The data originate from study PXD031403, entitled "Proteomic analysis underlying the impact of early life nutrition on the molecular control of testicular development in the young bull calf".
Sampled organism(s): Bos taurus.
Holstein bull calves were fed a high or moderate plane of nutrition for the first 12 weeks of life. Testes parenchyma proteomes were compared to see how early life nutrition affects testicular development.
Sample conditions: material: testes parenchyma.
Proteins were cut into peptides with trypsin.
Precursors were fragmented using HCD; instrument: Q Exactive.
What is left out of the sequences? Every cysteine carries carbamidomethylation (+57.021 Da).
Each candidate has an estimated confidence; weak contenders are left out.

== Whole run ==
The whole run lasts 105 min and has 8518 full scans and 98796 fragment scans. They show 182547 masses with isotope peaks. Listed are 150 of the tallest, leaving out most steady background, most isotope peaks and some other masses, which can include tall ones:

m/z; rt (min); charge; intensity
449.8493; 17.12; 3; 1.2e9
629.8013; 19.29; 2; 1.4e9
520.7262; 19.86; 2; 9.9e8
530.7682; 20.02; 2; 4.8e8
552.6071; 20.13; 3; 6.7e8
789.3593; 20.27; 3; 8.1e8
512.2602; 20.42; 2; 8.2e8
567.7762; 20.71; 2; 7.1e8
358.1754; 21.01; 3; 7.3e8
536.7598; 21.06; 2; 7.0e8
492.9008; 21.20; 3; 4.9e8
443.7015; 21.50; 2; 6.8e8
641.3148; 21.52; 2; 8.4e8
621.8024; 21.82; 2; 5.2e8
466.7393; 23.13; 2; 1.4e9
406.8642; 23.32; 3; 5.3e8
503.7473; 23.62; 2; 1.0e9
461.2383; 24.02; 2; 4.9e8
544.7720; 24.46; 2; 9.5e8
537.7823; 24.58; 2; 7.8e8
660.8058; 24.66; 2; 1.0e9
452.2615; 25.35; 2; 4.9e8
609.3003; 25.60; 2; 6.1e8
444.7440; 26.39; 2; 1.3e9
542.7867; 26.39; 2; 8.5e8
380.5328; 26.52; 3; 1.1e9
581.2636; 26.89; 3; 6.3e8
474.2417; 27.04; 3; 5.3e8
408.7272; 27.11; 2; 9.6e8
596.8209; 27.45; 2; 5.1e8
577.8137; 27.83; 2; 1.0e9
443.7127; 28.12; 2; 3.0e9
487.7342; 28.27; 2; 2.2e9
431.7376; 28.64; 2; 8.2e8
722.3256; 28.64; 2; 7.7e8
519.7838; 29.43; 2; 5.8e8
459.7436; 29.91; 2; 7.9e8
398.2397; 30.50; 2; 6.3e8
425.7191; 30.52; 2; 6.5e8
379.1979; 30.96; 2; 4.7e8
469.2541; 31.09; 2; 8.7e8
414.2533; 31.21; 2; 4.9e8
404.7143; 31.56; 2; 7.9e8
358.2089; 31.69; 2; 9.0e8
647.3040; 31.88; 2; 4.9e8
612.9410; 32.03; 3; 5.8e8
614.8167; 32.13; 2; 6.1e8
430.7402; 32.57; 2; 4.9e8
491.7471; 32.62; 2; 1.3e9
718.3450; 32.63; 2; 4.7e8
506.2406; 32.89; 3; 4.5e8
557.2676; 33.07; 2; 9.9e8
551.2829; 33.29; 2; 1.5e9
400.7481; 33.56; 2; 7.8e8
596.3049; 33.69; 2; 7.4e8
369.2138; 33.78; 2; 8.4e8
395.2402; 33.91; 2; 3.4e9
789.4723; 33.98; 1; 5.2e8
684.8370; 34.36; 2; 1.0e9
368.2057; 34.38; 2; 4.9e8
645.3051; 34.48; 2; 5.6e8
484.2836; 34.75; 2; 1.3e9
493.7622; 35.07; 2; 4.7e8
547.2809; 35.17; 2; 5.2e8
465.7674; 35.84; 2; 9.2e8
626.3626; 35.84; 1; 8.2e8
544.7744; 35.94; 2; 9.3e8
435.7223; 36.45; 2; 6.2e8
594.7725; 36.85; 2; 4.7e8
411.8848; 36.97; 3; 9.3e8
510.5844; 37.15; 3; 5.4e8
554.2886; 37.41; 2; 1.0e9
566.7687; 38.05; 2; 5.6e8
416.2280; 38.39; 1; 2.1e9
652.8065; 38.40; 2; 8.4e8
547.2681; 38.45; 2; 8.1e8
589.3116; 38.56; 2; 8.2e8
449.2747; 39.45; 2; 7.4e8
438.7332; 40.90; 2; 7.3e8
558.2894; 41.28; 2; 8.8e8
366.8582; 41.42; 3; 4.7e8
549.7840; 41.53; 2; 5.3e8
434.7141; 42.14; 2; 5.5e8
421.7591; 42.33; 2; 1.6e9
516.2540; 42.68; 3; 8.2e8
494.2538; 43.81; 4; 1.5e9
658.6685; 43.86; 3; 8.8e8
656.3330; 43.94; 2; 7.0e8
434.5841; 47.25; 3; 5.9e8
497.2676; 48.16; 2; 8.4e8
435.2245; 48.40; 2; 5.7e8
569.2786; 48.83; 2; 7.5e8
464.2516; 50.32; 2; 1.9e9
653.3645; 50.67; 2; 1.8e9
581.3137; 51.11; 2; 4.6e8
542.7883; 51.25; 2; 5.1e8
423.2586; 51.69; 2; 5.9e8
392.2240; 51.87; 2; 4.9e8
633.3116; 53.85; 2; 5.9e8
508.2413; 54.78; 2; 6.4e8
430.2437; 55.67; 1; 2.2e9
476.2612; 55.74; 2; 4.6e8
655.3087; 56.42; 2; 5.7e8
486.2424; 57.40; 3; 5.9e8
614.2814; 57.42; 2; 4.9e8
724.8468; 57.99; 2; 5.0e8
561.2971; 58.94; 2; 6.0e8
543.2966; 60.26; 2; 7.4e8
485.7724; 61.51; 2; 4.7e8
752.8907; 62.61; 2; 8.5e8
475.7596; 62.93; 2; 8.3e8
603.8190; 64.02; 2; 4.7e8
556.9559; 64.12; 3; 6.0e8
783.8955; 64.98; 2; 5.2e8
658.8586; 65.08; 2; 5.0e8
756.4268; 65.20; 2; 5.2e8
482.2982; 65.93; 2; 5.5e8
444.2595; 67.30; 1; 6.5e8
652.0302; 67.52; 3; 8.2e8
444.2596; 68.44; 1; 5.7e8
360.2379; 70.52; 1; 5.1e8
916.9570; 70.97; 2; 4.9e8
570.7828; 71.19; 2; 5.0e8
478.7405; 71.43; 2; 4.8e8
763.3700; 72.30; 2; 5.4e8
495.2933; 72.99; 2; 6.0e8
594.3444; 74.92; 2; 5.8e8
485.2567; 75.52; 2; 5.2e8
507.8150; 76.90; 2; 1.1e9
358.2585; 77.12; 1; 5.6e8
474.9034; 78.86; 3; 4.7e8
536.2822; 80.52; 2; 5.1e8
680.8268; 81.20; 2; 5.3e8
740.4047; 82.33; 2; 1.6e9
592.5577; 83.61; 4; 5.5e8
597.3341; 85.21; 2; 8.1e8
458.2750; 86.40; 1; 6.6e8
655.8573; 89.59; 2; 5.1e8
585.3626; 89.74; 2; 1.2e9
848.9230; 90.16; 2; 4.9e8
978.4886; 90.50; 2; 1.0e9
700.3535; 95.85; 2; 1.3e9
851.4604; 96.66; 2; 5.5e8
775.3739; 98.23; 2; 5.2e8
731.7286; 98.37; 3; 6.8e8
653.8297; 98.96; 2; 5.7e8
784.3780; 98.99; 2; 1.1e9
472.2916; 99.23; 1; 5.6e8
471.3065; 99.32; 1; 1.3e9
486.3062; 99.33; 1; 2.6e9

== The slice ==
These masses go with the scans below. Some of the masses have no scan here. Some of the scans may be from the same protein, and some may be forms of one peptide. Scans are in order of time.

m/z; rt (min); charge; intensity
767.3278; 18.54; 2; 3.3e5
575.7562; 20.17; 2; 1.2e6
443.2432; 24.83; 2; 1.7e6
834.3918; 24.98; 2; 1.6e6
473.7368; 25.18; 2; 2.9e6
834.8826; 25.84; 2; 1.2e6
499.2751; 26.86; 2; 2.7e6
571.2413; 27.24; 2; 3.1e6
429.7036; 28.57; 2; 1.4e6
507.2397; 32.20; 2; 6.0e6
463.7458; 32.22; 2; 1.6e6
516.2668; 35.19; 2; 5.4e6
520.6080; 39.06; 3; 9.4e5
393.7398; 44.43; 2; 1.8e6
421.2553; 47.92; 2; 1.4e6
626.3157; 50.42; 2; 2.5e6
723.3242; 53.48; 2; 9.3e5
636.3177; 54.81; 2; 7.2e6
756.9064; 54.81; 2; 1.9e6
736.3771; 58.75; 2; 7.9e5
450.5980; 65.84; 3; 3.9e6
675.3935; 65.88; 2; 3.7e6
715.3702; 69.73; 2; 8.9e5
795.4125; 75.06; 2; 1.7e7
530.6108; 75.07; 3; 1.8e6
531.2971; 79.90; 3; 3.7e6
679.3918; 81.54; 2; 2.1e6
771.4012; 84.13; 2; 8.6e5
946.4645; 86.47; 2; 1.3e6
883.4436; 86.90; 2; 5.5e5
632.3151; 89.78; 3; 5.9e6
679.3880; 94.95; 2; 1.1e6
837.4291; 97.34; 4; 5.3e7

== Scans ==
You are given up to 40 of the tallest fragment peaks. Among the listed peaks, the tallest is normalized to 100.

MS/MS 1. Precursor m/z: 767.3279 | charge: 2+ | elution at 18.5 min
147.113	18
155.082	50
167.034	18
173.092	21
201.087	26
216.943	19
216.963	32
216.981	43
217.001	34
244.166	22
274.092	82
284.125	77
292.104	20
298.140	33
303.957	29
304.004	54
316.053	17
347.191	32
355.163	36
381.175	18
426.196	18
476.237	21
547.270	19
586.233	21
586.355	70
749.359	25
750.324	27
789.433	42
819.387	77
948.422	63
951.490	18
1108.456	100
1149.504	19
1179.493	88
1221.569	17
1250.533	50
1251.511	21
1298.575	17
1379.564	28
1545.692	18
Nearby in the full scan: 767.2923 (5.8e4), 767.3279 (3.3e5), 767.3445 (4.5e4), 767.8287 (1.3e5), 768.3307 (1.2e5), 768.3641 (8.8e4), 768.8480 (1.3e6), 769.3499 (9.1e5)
Interpreted peaks: y(1) at 147.113, y(3) at 347.191, y(4) at 476.237, y(5) at 547.270, y(8) at 819.387, y(9) at 948.422, y(10) at 1108.456, y(11) at 1179.493, y(12) at 1250.533, y(13) at 1379.564, b(2) at 155.082, b(3) at 284.125, b(4) at 355.163, b(5) at 426.196, b(6) at 586.233, int(EA-CO) at 173.092, int(EA) at 201.087, int(PEA) at 298.140
Candidate peptides:
1. GPEAACEGSQAEAEK - 99%
Source protein: Elongation factor 1-gamma (TUT1, A0A3Q1MNQ1)

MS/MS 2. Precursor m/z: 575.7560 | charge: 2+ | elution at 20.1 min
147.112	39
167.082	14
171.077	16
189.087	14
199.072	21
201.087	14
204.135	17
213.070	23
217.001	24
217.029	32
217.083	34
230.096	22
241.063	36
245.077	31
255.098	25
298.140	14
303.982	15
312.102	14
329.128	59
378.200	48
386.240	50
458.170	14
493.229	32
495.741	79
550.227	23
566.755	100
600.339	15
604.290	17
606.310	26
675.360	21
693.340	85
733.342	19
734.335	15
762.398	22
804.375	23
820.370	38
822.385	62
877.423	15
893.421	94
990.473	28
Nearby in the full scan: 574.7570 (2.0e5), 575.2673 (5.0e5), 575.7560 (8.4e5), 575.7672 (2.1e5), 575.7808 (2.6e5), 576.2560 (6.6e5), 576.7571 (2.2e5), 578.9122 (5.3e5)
Interpreted peaks: y(1) at 147.112, y(2) at 204.135, y(4) at 378.200, y(5) at 493.229, y(6) at 606.310, y(7) at 693.340, y(8) at 822.385, y(9) at 893.421, y(10) at 990.473, y(10)^2 at 495.741, b(3) at 329.128, b(4) at 458.170, y(8)-H2O at 804.375, a(2) at 230.096, p-H2O^2 at 566.755, int(ES-CO) at 189.087, int(ES-H2O) at 199.072, int(AE) at 201.087, int(ES) at 217.083, int(PAE) at 298.140
Candidate peptides:
1. CPAESIDSSGK - 99%
Source protein: Retinoic acid induced 14 (RAI14, F1N0H4)

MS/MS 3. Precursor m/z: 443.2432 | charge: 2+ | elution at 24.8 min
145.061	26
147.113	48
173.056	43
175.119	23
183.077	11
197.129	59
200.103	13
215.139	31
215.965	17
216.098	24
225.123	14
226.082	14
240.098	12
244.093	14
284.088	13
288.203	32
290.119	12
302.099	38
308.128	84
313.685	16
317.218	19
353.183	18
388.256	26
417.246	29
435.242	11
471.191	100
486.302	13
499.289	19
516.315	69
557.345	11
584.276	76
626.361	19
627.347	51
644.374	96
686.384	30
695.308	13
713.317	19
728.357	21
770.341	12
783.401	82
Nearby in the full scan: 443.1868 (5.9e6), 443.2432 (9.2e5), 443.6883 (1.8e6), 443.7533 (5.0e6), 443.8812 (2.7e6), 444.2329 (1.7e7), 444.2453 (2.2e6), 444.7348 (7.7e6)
Interpreted peaks: y(1) at 175.119, y(2) at 288.203, y(4) at 486.302, y(5) at 557.345, y(6) at 686.384, b(2) at 200.103, b(2)-NH3 at 183.077
Candidate peptides:
1. AQEAPTLR - 90%
Source protein: protein disulfide-isomerase (PDIA2, F1N602)

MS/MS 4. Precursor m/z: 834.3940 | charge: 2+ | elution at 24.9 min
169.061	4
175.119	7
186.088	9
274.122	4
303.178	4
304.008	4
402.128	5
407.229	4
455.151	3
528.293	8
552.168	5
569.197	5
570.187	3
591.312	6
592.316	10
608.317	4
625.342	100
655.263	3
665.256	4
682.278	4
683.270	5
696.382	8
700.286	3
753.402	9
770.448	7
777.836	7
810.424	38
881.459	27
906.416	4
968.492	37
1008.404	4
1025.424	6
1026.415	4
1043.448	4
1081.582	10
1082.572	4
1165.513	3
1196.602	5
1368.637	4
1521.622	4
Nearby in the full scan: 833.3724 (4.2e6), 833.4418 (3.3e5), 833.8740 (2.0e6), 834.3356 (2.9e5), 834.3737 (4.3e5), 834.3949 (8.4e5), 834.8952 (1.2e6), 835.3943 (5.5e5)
Interpreted peaks: y(1) at 175.119, y(2) at 303.178, y(4) at 528.293, y(5) at 625.342, y(6) at 696.382, y(7) at 753.402, y(8) at 810.424, y(9) at 881.459, y(10) at 968.492, y(11) at 1081.582, y(12) at 1196.602, b(2) at 186.088, b(7) at 700.286, b(12) at 1043.448, y(5)-NH3 at 608.317, b(2)-NH3 at 169.061, b(5)-NH3 at 455.151, b(6)-H2O at 569.197, b(6)-NH3 at 570.187, b(7)-H2O at 682.278, b(7)-NH3 at 683.270, b(12)-H2O at 1025.424, b(12)-NH3 at 1026.415, int(NGDD) at 402.128
Candidate peptides:
1. GQNGDDLSAGGAPPQQR - 98%
Source protein: Protein HEXIM1 (HEXIM1, Q0X0C4)

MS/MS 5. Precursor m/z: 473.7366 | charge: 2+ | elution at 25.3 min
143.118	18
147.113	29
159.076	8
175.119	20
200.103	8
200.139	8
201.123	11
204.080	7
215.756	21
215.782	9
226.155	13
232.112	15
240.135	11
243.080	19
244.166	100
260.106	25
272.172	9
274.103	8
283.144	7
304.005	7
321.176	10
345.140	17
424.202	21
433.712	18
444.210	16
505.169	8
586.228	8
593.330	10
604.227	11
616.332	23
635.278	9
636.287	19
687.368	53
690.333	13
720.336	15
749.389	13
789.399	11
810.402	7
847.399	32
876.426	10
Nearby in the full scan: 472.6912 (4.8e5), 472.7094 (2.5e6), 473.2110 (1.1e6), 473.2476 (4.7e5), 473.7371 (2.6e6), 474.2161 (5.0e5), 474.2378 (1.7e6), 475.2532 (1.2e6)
Interpreted peaks: y(1) at 147.113, y(2) at 244.166, y(6) at 616.332, y(7) at 687.368, y(8) at 847.399, y(8)^2 at 424.202, b(2) at 260.106, y(2)-H2O at 226.155, b(6)-H2O at 586.228, a(2) at 232.112, int(AS) at 159.076, int(ASD) at 274.103, int(ASDA) at 345.140
Candidate peptides:
1. VCASDAVPK - 99%
Source protein: Translation machinery-associated protein 16 (TMA16, Q3T071)

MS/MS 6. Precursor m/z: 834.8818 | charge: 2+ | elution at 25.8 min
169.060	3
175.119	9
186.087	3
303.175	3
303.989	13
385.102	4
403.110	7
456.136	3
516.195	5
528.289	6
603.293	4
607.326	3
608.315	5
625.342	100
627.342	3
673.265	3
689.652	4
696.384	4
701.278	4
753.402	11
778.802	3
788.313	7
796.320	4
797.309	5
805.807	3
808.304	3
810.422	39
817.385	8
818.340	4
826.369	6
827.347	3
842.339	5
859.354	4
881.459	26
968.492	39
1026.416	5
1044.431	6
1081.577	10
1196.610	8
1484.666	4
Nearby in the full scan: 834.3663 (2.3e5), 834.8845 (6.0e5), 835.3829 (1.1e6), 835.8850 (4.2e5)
Relative to scan 4, the neutral mass is about 0.98 Da heavier. The peaks in common include that scan's y(5), y(6), y(7), y(8), y(9), y(10), y(11) and y(12). Shifted by that mass: that scan's b(7) to 701.278, b(12) to 1044.431.
Interpreted peaks: y(1) at 175.119, y(2) at 303.175, y(4) at 528.289, y(5) at 625.342, y(6) at 696.384, y(7) at 753.402, y(8) at 810.422, y(9) at 881.459, y(10) at 968.492, y(11) at 1081.577, y(12) at 1196.610, b(2) at 186.087, b(7) at 701.278, b(8) at 788.313, b(9) at 859.354, b(12) at 1044.431, y(5)-NH3 at 608.315, b(2)-NH3 at 169.060, b(5)-NH3 at 456.136, b(12)-H2O at 1026.416, p-NH3^2 at 826.369, int(N[+0.9840]GDD) at 403.110
Candidate peptides:
1. GQN[+0.9840]GDDLSAGGAPPQQR - 95%
Source protein: Protein HEXIM1 (HEXIM1, Q0X0C4)

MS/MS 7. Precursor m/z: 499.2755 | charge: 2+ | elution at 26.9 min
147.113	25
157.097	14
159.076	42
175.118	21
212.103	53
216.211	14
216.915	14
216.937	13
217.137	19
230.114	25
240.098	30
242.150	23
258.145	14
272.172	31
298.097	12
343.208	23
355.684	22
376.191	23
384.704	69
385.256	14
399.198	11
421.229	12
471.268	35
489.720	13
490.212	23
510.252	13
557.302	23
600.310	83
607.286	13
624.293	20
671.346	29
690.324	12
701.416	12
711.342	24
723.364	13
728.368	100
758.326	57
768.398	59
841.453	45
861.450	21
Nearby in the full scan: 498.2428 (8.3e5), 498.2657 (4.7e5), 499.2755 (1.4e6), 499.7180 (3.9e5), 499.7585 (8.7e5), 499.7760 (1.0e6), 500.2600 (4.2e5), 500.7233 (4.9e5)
Interpreted peaks: y(1) at 175.118, y(2) at 272.172, y(3) at 343.208, y(4) at 471.268, y(5) at 600.310, y(6) at 728.368, y(7) at 841.453, y(7)^2 at 421.229, b(2) at 157.097, y(6)-NH3 at 711.342, y(6)-H2O^2 at 355.684, b(5)-NH3 at 510.252
Candidate peptides:
1. GVIQEQAPR - 99%
Source protein: Lysine-rich nucleolar protein 1 (KNOP1, A5D7J3)
Probable second peptide in the scan: HCLVNVEK/2 at m/z 499.76, with y(1) at 147.113, b(2) at 298.097, b(5) at 624.293, y(6) at 701.416, b(6) at 723.364, y(7) at 861.450

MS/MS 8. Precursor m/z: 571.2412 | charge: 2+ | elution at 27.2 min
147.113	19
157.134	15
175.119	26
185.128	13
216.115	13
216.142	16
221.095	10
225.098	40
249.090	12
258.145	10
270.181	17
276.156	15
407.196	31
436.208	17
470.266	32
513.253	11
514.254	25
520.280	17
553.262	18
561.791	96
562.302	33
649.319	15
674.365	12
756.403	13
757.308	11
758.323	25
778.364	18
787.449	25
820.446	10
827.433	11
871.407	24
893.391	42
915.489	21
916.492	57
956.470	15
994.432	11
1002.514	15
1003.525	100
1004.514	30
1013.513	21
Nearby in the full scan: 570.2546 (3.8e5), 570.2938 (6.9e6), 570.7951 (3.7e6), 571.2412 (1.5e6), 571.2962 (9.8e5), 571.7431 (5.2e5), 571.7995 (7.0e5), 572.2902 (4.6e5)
Interpreted peaks: y(1) at 147.113, y(2) at 276.156, y(3) at 407.196, y(4) at 520.280, y(5) at 649.319, y(6) at 778.364, y(7) at 893.391, y(8) at 994.432, b(2) at 249.090, y(2)-H2O at 258.145, a(2) at 221.095
Candidate peptides:
1. M[+15.9949]TDEEIMEK - 99%
Source protein: non-specific serine/threonine protein kinase (PAK2, A0A3Q1M0G8)

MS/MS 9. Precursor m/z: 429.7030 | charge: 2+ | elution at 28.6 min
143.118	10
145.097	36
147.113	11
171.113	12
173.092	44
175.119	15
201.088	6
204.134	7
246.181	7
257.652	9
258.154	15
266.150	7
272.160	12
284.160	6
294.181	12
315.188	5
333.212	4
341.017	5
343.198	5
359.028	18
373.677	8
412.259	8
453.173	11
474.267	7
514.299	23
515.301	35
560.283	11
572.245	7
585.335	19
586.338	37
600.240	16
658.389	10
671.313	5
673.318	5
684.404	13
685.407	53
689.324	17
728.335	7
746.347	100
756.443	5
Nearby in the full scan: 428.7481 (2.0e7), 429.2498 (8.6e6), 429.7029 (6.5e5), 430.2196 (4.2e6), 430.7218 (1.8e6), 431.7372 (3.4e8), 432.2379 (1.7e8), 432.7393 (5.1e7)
Interpreted peaks: y(1) at 147.113, y(2) at 294.181, y(5) at 673.318
Candidate peptides:
1. ANEYSFK - 90%
Source protein: [Pyruvate dehydrogenase [acetyl-transferring]]-phosphatase 1, mitochondrial (PDP1, P35816)
Probable second peptide in the scan: TAVAPIER/2 at m/z 428.75, with b(2) at 173.092, y(1) at 175.119, b(3) at 272.160, b(4) at 343.198, y(4) at 514.299, y(5) at 585.335, y(6) at 684.404

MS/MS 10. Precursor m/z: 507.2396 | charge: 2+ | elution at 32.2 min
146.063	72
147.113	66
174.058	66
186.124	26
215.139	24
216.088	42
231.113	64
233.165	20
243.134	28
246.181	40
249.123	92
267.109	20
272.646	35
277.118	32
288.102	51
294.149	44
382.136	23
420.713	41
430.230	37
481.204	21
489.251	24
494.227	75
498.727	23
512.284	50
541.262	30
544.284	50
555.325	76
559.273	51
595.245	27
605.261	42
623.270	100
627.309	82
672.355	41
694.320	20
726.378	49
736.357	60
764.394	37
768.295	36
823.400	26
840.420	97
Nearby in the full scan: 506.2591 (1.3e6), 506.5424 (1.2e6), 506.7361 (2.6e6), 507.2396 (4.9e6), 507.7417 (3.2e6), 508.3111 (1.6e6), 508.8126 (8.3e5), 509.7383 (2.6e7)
Interpreted peaks: y(1) at 147.113, y(2) at 246.181, y(4) at 512.284, y(5) at 627.309, y(6) at 726.378, y(7) at 840.420, y(7)^2 at 420.713, b(1) at 174.058, b(2) at 288.102, b(6) at 768.295, y(7)-NH3 at 823.400, a(1) at 146.063, p-NH3^2 at 498.727, int(DHE) at 382.136, int(VDHE) at 481.204
Candidate peptides:
1. [+42.0106]-MNVDHEVK - 99%
Source protein: Costars family protein ABRACL (ABRACL, Q3ZBN0)

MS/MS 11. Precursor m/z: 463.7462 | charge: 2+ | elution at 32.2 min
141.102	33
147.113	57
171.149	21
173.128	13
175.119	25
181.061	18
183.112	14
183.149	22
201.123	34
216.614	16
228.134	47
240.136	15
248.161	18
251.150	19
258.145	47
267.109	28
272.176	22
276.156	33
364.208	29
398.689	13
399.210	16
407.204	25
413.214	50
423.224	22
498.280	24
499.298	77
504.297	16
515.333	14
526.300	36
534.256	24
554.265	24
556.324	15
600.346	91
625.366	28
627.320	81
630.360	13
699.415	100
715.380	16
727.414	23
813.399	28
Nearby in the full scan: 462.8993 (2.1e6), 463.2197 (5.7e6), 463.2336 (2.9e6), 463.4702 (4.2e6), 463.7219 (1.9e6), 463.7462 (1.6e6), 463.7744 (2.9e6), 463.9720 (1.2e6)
Interpreted peaks: y(1) at 175.119, y(3) at 399.210, y(4) at 498.280, y(5) at 627.320, y(6) at 813.399, y(6)^2 at 407.204, y(6)-NH3^2 at 398.689, a(2) at 272.176
Candidate peptides:
1. LWEVHSR - 90%
Source protein: F-box/WD repeat-containing protein 8 (FBXW8, E1BGE6)

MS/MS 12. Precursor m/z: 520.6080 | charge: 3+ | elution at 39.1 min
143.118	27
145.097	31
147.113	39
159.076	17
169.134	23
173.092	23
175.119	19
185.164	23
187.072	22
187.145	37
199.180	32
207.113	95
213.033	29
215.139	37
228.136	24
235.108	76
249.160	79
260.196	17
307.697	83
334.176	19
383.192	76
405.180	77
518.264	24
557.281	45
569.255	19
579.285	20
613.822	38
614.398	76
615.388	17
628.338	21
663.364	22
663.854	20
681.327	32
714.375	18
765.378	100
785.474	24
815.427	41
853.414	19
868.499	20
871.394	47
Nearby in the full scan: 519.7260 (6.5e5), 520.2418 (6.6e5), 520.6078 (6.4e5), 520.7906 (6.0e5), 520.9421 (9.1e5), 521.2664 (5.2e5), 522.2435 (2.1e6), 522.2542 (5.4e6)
Interpreted peaks: y(1) at 147.113, y(10)^2 at 557.281, y(11)^2 at 613.822, y(12)^2 at 663.364, b(2) at 235.108, b(3) at 334.176, a(2) at 207.113, int(IGG) at 228.136
Candidate peptides:
1. AYVIGGLVDHNHHK - 90%
Source protein: tRNA methyltransferase 10 homolog A (TRMT10A, Q3MHI8)

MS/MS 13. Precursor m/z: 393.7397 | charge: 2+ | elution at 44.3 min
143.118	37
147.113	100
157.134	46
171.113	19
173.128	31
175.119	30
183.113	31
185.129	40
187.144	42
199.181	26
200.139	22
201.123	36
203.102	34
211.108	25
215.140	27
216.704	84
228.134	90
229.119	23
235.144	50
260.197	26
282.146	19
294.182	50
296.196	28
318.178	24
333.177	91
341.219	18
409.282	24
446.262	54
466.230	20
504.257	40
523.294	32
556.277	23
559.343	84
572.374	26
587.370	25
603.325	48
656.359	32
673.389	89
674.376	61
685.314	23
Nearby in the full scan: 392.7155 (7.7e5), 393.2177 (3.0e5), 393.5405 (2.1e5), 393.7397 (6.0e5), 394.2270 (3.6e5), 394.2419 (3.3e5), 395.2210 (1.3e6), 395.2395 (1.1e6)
Interpreted peaks: y(1) at 147.113, y(3) at 333.177, y(4) at 446.262, y(5) at 559.343, y(6) at 673.389, b(2) at 228.134, b(3) at 341.219, y(6)-NH3 at 656.359, b(2)-NH3 at 211.108, a(2) at 200.139
Candidate peptides:
1. LNLIGEK - 65%
2. INILGEK - 35%
Leucine and isoleucine cannot be told apart here.
Source protein: Translation machinery-associated protein 16 (TMA16, Q3T071)

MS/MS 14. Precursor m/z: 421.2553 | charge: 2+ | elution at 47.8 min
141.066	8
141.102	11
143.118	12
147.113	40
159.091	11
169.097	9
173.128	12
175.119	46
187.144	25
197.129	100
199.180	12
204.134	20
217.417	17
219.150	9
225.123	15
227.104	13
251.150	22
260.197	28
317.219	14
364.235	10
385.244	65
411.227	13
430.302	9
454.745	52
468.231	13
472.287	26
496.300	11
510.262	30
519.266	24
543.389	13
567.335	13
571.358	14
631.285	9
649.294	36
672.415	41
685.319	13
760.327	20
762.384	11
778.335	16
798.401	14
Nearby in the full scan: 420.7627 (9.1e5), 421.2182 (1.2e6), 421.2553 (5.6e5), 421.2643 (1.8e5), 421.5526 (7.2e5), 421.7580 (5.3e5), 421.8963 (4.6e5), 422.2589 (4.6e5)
Interpreted peaks: nothing assigned
Candidate peptides: not identified

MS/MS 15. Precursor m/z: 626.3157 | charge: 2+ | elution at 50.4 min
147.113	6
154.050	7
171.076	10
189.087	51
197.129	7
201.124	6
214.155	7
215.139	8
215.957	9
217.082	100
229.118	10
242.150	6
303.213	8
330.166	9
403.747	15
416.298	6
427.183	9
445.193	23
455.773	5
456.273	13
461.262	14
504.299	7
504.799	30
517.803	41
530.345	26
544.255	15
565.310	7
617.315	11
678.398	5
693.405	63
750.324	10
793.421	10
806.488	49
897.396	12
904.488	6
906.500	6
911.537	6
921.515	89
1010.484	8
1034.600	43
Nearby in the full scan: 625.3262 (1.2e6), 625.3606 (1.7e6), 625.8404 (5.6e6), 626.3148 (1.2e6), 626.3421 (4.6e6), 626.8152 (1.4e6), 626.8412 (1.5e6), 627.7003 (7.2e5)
Interpreted peaks: y(1) at 147.113, y(7) at 750.324, y(8) at 897.396, y(9) at 1010.484, b(2) at 242.150, a(2) at 214.155, p-H2O^2 at 617.315
Candidate peptides:
1. QLIFSTEDNGK - 90%
Source protein: Translin-associated protein X (TSNAX, G3MY03)
Probable second peptide in the scan: SEIDLYNIRK/2 at m/z 625.84, with b(2) at 217.082, y(2) at 303.213, b(3) at 330.166, y(3) at 416.298, b(4) at 445.193, y(4) at 530.345, y(5) at 693.405, y(6) at 806.488, y(7) at 921.515, y(8) at 1034.600

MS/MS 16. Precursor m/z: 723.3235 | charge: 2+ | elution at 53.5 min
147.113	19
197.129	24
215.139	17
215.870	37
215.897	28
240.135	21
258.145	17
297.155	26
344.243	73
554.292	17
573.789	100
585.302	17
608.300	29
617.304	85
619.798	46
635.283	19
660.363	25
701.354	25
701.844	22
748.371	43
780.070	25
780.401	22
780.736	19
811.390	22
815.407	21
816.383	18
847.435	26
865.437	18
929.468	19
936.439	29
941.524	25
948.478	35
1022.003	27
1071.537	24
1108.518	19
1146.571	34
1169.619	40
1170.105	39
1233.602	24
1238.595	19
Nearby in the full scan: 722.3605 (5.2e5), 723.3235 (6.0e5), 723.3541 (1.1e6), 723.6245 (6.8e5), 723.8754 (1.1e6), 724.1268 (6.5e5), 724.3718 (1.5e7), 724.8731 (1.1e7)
Interpreted peaks: y(1) at 147.113, y(5) at 635.283, y(6) at 748.371, y(7) at 847.435, y(8) at 948.478, y(9) at 1108.518
Candidate peptides:
1. SSYCTVIENMNK - 90%
Source protein: Retinoic acid induced 14 (RAI14, F1N0H4)

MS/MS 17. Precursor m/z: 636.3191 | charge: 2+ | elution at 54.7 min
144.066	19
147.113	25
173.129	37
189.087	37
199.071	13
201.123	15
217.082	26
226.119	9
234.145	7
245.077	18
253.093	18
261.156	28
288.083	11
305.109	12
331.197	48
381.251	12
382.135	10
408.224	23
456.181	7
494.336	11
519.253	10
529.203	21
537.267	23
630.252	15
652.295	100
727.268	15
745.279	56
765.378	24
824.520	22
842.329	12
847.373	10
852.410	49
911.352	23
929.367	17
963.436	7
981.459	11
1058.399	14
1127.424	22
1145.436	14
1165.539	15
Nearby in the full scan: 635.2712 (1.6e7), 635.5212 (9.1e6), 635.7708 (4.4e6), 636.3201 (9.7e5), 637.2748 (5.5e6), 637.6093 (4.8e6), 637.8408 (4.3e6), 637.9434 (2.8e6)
Interpreted peaks: y(1) at 147.113, y(2) at 234.145, y(3) at 331.197, y(8) at 824.520, b(3) at 288.083
Candidate peptides:
1. DGDCPAVLIPSK - 80%
Source protein: Choline transporter-like protein 2 (SLC44A2, A5D7H3), if the peptide is right

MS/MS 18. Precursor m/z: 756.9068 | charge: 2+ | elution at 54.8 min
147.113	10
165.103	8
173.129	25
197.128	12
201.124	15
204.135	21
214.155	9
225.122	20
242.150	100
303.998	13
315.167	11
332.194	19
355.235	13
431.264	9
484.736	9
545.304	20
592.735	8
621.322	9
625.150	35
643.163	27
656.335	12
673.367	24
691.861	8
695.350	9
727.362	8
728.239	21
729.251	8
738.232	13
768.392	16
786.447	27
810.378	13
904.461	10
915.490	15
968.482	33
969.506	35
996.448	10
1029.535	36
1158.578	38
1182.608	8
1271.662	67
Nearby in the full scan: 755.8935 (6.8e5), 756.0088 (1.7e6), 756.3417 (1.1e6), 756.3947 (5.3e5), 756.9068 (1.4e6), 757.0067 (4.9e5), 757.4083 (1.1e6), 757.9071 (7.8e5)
Interpreted peaks: y(1) at 147.113, y(2) at 204.135, y(3) at 332.194, y(4) at 431.264, y(5) at 545.304, y(6) at 673.367, y(7) at 786.447, y(8) at 915.490, y(9) at 1029.535, y(10) at 1158.578, y(11) at 1271.662, b(2) at 242.150, b(3) at 355.235, b(6) at 727.362, y(3)-NH3 at 315.167, y(6)-NH3 at 656.335, b(2)-NH3 at 225.122, a(2) at 214.155
Candidate peptides:
1. IQIENEIQNVQGK - 99%
Source protein: TRIM (TRIM5, Q27U16)

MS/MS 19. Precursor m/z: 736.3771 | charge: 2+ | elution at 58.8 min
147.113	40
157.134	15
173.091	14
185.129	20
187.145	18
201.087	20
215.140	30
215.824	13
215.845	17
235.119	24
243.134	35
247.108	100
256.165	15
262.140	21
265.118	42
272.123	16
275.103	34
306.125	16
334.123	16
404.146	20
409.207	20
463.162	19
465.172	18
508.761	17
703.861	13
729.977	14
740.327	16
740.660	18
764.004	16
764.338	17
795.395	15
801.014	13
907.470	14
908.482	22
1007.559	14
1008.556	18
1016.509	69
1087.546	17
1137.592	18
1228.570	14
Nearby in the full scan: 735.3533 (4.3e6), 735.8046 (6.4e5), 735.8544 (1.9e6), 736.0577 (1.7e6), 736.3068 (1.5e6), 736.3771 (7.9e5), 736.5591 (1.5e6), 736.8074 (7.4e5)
Interpreted peaks: y(1) at 147.113, y(9) at 1016.509, y(9)^2 at 508.761, y(10) at 1087.546, b(2) at 185.129, b(3) at 256.165, a(2) at 157.134, int(AEA) at 272.123
Candidate peptides:
1. ALAEAPDVEAQMVK - 90%
Source protein: Elongation factor 1-gamma (TUT1, A0A3Q1MNQ1)

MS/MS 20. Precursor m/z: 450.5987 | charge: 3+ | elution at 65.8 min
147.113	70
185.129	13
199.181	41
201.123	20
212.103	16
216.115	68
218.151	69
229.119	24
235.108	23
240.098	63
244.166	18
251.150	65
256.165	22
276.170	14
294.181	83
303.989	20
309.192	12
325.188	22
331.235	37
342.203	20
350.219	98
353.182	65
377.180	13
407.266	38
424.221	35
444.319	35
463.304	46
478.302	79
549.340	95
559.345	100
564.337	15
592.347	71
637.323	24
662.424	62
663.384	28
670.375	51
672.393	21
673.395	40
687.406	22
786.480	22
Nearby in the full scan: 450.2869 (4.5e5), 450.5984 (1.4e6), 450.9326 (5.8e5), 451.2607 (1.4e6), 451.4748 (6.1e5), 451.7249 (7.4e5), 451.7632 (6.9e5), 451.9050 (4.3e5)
Interpreted peaks: y(1) at 147.113, y(2) at 218.151, y(3) at 331.235, y(4) at 444.319, y(5) at 559.345, y(6) at 687.406, b(2) at 251.150, b(3) at 350.219, b(4) at 463.304, b(5) at 592.347, b(6) at 663.384, y(2)-NH3 at 201.123, y(6)-NH3 at 670.375, int(IA) at 185.129, int(DL) at 229.119, int(VLE) at 342.203
Candidate peptides:
1. LHVLEAQDLIAK - 99%
Source protein: Extended synaptotagmin-1 (ESYT1, A0AAF6DMB5)

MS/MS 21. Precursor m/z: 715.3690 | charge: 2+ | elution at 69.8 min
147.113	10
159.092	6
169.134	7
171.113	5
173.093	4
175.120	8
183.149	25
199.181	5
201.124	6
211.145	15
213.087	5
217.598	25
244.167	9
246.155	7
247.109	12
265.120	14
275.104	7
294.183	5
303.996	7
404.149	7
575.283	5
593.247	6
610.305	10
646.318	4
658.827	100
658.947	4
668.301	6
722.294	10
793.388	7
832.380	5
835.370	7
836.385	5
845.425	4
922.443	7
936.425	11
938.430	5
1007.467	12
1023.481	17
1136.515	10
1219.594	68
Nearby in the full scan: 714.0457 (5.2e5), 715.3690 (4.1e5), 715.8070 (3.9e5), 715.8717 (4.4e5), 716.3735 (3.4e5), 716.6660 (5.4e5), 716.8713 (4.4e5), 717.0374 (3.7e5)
Interpreted peaks: y(1) at 175.120, y(2) at 246.155, y(5) at 575.283, y(6) at 646.318, y(7) at 793.388, y(8) at 922.443, y(9) at 1023.481, y(11) at 1219.594, y(11)^2 at 610.305, y(12)^2 at 658.827, b(2) at 211.145, a(2) at 183.149, int(VT) at 201.124, int(PPV) at 294.183
Candidate peptides:
1. LPPVTEFAAEEAR - 99%
Source protein: WD repeat domain 36 (WDR36, A0A3Q1M2E0)

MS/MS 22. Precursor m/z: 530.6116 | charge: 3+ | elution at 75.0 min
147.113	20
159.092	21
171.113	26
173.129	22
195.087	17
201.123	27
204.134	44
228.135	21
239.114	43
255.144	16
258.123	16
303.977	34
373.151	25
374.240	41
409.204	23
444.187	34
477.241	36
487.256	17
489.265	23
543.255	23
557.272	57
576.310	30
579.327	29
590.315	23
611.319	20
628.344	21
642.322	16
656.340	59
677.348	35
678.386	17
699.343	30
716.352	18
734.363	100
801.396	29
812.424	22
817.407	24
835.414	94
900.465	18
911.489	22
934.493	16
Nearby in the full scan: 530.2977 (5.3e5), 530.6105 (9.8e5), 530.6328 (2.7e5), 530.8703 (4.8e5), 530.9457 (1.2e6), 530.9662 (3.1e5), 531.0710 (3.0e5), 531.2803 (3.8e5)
Interpreted peaks: y(1) at 147.113, y(2) at 204.134, y(4) at 374.240, y(5) at 489.265, y(6) at 590.315, y(7) at 677.348, y(8) at 734.363, y(9) at 835.414, y(10) at 934.493, b(2) at 171.113, b(5) at 557.272, b(6) at 656.340, y(8)-H2O at 716.352, y(9)-H2O at 817.407, y(9)-H2O^2 at 409.204, a(6) at 628.344, int(VT-CO) at 173.129, int(VT) at 201.123, int(GIG) at 228.135, int(WA) at 258.123, int(GEW) at 373.151, int(GEWA) at 444.187, imm. W at 159.092
Candidate peptides:
1. LGEWAVVTGSTDGIGK - 99%
Source protein: Very-long-chain 3-oxoacyl-CoA reductase (HSD17B12, F6RBM0)

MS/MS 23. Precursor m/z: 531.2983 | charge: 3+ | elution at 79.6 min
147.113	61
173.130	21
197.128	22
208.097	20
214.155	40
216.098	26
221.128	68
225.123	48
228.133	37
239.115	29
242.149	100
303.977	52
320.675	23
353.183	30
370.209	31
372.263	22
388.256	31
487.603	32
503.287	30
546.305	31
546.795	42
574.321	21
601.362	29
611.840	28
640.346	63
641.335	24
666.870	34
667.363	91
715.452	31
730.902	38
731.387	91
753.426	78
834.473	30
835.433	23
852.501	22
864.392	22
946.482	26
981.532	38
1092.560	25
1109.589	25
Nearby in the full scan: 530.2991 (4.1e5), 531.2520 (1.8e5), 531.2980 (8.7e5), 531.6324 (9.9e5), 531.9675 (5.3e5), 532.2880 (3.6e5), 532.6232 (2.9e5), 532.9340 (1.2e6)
Interpreted peaks: y(1) at 147.113, y(3) at 388.256, y(4) at 503.287, y(5) at 640.346, y(5)^2 at 320.675, y(6) at 753.426, y(7) at 852.501, y(8) at 981.532, y(9) at 1109.589, y(10)^2 at 611.840, b(2) at 242.149, b(3) at 370.209, y(7)-H2O at 834.473, y(9)-NH3 at 1092.560, y(9)-H2O^2 at 546.305, y(9)-NH3^2 at 546.795, y(11)-H2O^2 at 666.870, y(11)-NH3^2 at 667.363, y(12)-H2O^2 at 730.902, y(12)-NH3^2 at 731.387, b(2)-NH3 at 225.123, b(3)-NH3 at 353.183, a(2) at 214.155
Candidate peptides:
1. IQQLQEVLHDLQK - 99%
Source protein: Retinoic acid induced 14 (RAI14, F1N0H4)

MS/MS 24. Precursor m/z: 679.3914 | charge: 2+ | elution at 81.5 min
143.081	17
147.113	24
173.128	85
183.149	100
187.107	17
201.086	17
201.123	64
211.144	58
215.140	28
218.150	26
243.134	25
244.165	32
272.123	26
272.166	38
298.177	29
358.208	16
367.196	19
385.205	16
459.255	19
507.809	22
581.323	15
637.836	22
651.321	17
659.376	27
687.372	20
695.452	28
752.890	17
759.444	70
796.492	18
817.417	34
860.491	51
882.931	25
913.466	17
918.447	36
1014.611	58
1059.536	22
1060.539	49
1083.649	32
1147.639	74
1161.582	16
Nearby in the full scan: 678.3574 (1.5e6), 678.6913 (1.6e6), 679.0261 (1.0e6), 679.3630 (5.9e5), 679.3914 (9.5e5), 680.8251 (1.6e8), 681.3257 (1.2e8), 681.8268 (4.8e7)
Interpreted peaks: y(1) at 147.113, y(2) at 218.150, y(7) at 759.444, y(8) at 860.491, y(11) at 1147.639, b(2) at 211.144, b(3) at 298.177, b(4) at 385.205, y(2)-NH3 at 201.123, y(8)-CH4SO at 796.492, b(4)-H2O at 367.196, a(2) at 183.149, int(AA) at 143.081, int(LT) at 215.140
Candidate peptides:
1. PLSSLTPLIM[+15.9949]AAK - 85%
2. PLSSLTP[+15.9949]LIMAAK - 15%
The site of the modification is ambiguous.
Source protein: non-specific serine/threonine protein kinase (PAK2, A0A3Q1M0G8)

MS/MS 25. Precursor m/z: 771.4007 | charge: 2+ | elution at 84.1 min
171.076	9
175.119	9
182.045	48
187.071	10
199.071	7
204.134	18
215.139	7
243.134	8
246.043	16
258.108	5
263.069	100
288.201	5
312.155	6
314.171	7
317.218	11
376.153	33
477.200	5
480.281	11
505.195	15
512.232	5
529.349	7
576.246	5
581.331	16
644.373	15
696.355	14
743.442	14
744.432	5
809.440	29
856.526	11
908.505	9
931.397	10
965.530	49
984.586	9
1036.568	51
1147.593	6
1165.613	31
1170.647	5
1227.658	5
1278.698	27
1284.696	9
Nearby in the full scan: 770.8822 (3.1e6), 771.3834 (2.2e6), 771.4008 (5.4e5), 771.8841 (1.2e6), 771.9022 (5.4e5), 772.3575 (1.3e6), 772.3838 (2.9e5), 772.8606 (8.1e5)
Interpreted peaks: y(1) at 175.119, y(2) at 288.201, y(4) at 529.349, y(5) at 644.373, y(6) at 743.442, y(7) at 856.526, y(8) at 984.586, y(10) at 1170.647, y(11) at 1227.658, y(12) at 1284.696, b(2) at 187.071, b(3) at 258.108
Candidate peptides:
1. DAAGGGEQLVDQLIR - 99%
Source protein: F-box/WD repeat-containing protein 8 (FBXW8, E1BGE6)
Probable second peptide in the scan: DM[+15.9949]LEAGVLDTYLGK/2 at m/z 770.88, with y(2) at 204.134, b(2) at 263.069, y(3) at 317.218, b(3) at 376.153, y(4) at 480.281, b(4) at 505.195, y(5) at 581.331, y(6) at 696.355, y(7) at 809.440, y(8) at 908.505, y(9) at 965.530, y(10) at 1036.568, y(11) at 1165.613, y(12) at 1278.698

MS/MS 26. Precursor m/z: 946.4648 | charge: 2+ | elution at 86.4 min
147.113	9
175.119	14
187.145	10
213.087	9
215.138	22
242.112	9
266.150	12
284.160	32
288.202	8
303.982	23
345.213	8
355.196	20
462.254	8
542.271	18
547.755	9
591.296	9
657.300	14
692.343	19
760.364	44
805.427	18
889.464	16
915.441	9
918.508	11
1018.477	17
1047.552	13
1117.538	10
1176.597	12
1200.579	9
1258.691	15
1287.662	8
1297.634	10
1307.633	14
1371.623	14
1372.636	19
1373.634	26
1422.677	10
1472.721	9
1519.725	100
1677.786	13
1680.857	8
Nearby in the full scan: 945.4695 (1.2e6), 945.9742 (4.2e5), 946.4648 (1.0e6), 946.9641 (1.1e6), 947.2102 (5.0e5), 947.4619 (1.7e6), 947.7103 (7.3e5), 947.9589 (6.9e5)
Interpreted peaks: y(1) at 147.113, y(4) at 462.254, y(5) at 591.296, y(6) at 692.343, y(7) at 805.427, y(8) at 918.508, y(9) at 1047.552, y(10) at 1176.597, y(11) at 1307.633, y(12) at 1422.677, y(13) at 1519.725, y(13)^2 at 760.364, y(15) at 1677.786, b(2) at 215.138, b(11) at 1200.579, b(3)-H2O at 284.160, b(4)-H2O at 355.196, a(2) at 187.145, int(PD) at 213.087
Candidate peptides:
1. ITSAPDMEEILTESEVK - 99%
Source protein: Translin-associated protein X (TSNAX, G3MY03)

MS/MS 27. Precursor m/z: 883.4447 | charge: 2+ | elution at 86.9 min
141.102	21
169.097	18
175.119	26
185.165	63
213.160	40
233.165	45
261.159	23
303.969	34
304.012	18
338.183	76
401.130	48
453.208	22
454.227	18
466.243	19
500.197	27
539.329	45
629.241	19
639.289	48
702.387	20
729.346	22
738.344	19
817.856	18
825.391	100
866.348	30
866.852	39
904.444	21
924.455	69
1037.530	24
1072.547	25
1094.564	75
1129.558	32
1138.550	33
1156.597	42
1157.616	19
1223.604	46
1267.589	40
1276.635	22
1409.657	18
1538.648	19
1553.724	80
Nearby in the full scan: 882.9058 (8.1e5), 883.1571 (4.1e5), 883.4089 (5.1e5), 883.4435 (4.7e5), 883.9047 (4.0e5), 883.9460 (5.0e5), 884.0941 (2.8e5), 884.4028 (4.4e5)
Interpreted peaks: y(1) at 175.119, y(2) at 338.183, y(3) at 453.208, y(4) at 639.289, y(6) at 825.391, y(7) at 924.455, y(8) at 1037.530, y(9) at 1094.564, y(10) at 1223.604, y(12) at 1409.657, y(14) at 1553.724, b(2) at 213.160, b(8) at 729.346, a(2) at 185.165
Candidate peptides:
1. IVSGGEEGLVSVWDYR - 99%
Source protein: F-box/WD repeat-containing protein 8 (FBXW8, E1BGE6)

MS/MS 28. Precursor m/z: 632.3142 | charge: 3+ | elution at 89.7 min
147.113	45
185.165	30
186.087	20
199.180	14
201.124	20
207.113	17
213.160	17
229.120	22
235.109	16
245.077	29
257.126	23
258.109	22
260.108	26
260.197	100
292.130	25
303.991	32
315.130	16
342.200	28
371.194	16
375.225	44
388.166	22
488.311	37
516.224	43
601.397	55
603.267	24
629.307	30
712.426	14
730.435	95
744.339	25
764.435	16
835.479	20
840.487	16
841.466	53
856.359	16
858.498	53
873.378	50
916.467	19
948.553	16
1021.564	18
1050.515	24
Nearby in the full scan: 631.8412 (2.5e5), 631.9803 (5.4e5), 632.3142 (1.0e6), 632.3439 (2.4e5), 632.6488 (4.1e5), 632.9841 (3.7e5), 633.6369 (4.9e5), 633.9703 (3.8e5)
Interpreted peaks: nothing assigned
Candidate peptides: not identified

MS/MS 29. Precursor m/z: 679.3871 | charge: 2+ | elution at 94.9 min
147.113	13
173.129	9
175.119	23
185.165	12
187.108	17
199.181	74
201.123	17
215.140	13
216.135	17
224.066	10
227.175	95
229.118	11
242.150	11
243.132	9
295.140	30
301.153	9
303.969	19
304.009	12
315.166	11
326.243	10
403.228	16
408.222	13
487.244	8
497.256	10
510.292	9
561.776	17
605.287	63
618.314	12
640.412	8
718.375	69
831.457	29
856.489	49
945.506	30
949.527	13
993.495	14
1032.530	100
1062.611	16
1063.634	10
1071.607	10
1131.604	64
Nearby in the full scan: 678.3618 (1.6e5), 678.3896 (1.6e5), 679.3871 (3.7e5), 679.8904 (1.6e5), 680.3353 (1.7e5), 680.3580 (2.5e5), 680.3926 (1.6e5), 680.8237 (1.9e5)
Interpreted peaks: y(1) at 175.119, y(3) at 403.228, y(5) at 605.287, y(6) at 718.375, y(7) at 831.457, y(8) at 945.506, y(9) at 1032.530, y(10) at 1131.604, b(2) at 227.175, b(3) at 326.243, b(6) at 640.412, b(5)-NH3 at 510.292, a(2) at 199.181, int(IS-CO) at 173.129, int(VS) at 187.108, int(IS) at 201.123, int(VE) at 229.118, int(VSN) at 301.153, int(SNL) at 315.166
Candidate peptides:
1. LLVSNLISDVER - 99%
Source protein: TRIM (TRIM5, Q27U16)

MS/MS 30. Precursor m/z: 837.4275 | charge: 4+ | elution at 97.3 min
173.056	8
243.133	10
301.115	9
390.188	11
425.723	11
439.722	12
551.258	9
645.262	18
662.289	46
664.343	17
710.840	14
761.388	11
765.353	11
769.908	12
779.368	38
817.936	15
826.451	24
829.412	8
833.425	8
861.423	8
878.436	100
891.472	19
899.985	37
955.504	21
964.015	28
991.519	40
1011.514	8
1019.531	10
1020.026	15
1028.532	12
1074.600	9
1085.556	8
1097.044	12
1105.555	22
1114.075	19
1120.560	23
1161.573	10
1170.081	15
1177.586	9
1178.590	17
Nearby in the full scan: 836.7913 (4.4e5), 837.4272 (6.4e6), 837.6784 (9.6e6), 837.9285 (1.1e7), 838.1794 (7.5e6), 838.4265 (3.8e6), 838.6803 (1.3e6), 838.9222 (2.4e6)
Interpreted peaks: nothing assigned
Candidate peptides: none found

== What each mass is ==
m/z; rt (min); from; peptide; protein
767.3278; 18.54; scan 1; GPEAACEGSQAEAEK; TUT1
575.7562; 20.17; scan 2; CPAESIDSSGK; RAI14
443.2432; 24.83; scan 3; AQEAPTLR; PDIA2
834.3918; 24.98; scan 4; GQNGDDLSAGGAPPQQR; HEXIM1
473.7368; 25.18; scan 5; VCASDAVPK; TMA16
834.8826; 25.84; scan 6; GQN[+0.9840]GDDLSAGGAPPQQR; HEXIM1
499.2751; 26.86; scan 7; GVIQEQAPR; KNOP1
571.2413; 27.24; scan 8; M[+15.9949]TDEEIMEK; PAK2
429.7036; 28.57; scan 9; ANEYSFK; PDP1
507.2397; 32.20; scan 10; [+42.0106]-MNVDHEVK; ABRACL
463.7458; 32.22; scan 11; LWEVHSR; FBXW8
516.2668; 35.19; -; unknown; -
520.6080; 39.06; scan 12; AYVIGGLVDHNHHK; TRMT10A
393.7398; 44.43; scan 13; LNLIGEK (I or L uncertain); TMA16
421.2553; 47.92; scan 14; unknown; -
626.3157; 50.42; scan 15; QLIFSTEDNGK; TSNAX
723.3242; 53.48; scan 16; SSYCTVIENMNK; RAI14
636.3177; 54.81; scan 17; DGDCPAVLIPSK (uncertain); SLC44A2, if the peptide is right
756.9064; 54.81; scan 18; IQIENEIQNVQGK; TRIM5
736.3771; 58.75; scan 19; ALAEAPDVEAQMVK; TUT1
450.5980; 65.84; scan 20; LHVLEAQDLIAK; ESYT1
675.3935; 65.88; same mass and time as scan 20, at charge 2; LHVLEAQDLIAK; ESYT1
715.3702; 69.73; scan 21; LPPVTEFAAEEAR; WDR36
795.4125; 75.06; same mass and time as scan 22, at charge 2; LGEWAVVTGSTDGIGK; HSD17B12
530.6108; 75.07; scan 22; LGEWAVVTGSTDGIGK; HSD17B12
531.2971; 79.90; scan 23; IQQLQEVLHDLQK; RAI14
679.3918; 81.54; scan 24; PLSSLTPLIM[+15.9949]AAK (site uncertain); PAK2
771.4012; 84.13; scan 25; DAAGGGEQLVDQLIR; FBXW8
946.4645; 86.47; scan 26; ITSAPDMEEILTESEVK; TSNAX
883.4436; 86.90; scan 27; IVSGGEEGLVSVWDYR; FBXW8
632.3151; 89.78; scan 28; unknown; -
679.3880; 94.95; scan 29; LLVSNLISDVER; TRIM5
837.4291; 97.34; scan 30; unknown; -

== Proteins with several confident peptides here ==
- Scans 1 and 19: 2 peptides of Elongation factor 1-gamma (TUT1, A0A3Q1MNQ1). These scans cover residues 152-165 and 740-754 of its 1353 residues.
- Scans 2, 16 and 23: 3 peptides of Retinoic acid induced 14 (RAI14, F1N0H4). These scans cover residues 154-164, 476-488 and 626-637 of its 1025 residues.
- Scans 5 and 13: 2 peptides of Translation machinery-associated protein 16 (TMA16, Q3T071). These scans cover residues 48-54 and 161-169 of its 203 residues.
- Scans 8 and 24: 2 peptides of non-specific serine/threonine protein kinase (PAK2, A0A3Q1M0G8). These scans cover residues 227-235 and 505-517 of its 524 residues.
- Scans 11, 25 and 27: 3 peptides of F-box/WD repeat-containing protein 8 (FBXW8, E1BGE6). These scans cover residues 91-105, 489-504 and 509-515 of its 599 residues.
- Scans 15 and 26: 2 peptides of Translin-associated protein X (TSNAX, G3MY03). These scans cover residues 75-91 and 149-159 of its 288 residues.
- Scans 18 and 29: 2 peptides of TRIM (TRIM5, Q27U16). These scans cover residues 174-186 and 228-239 of its 511 residues.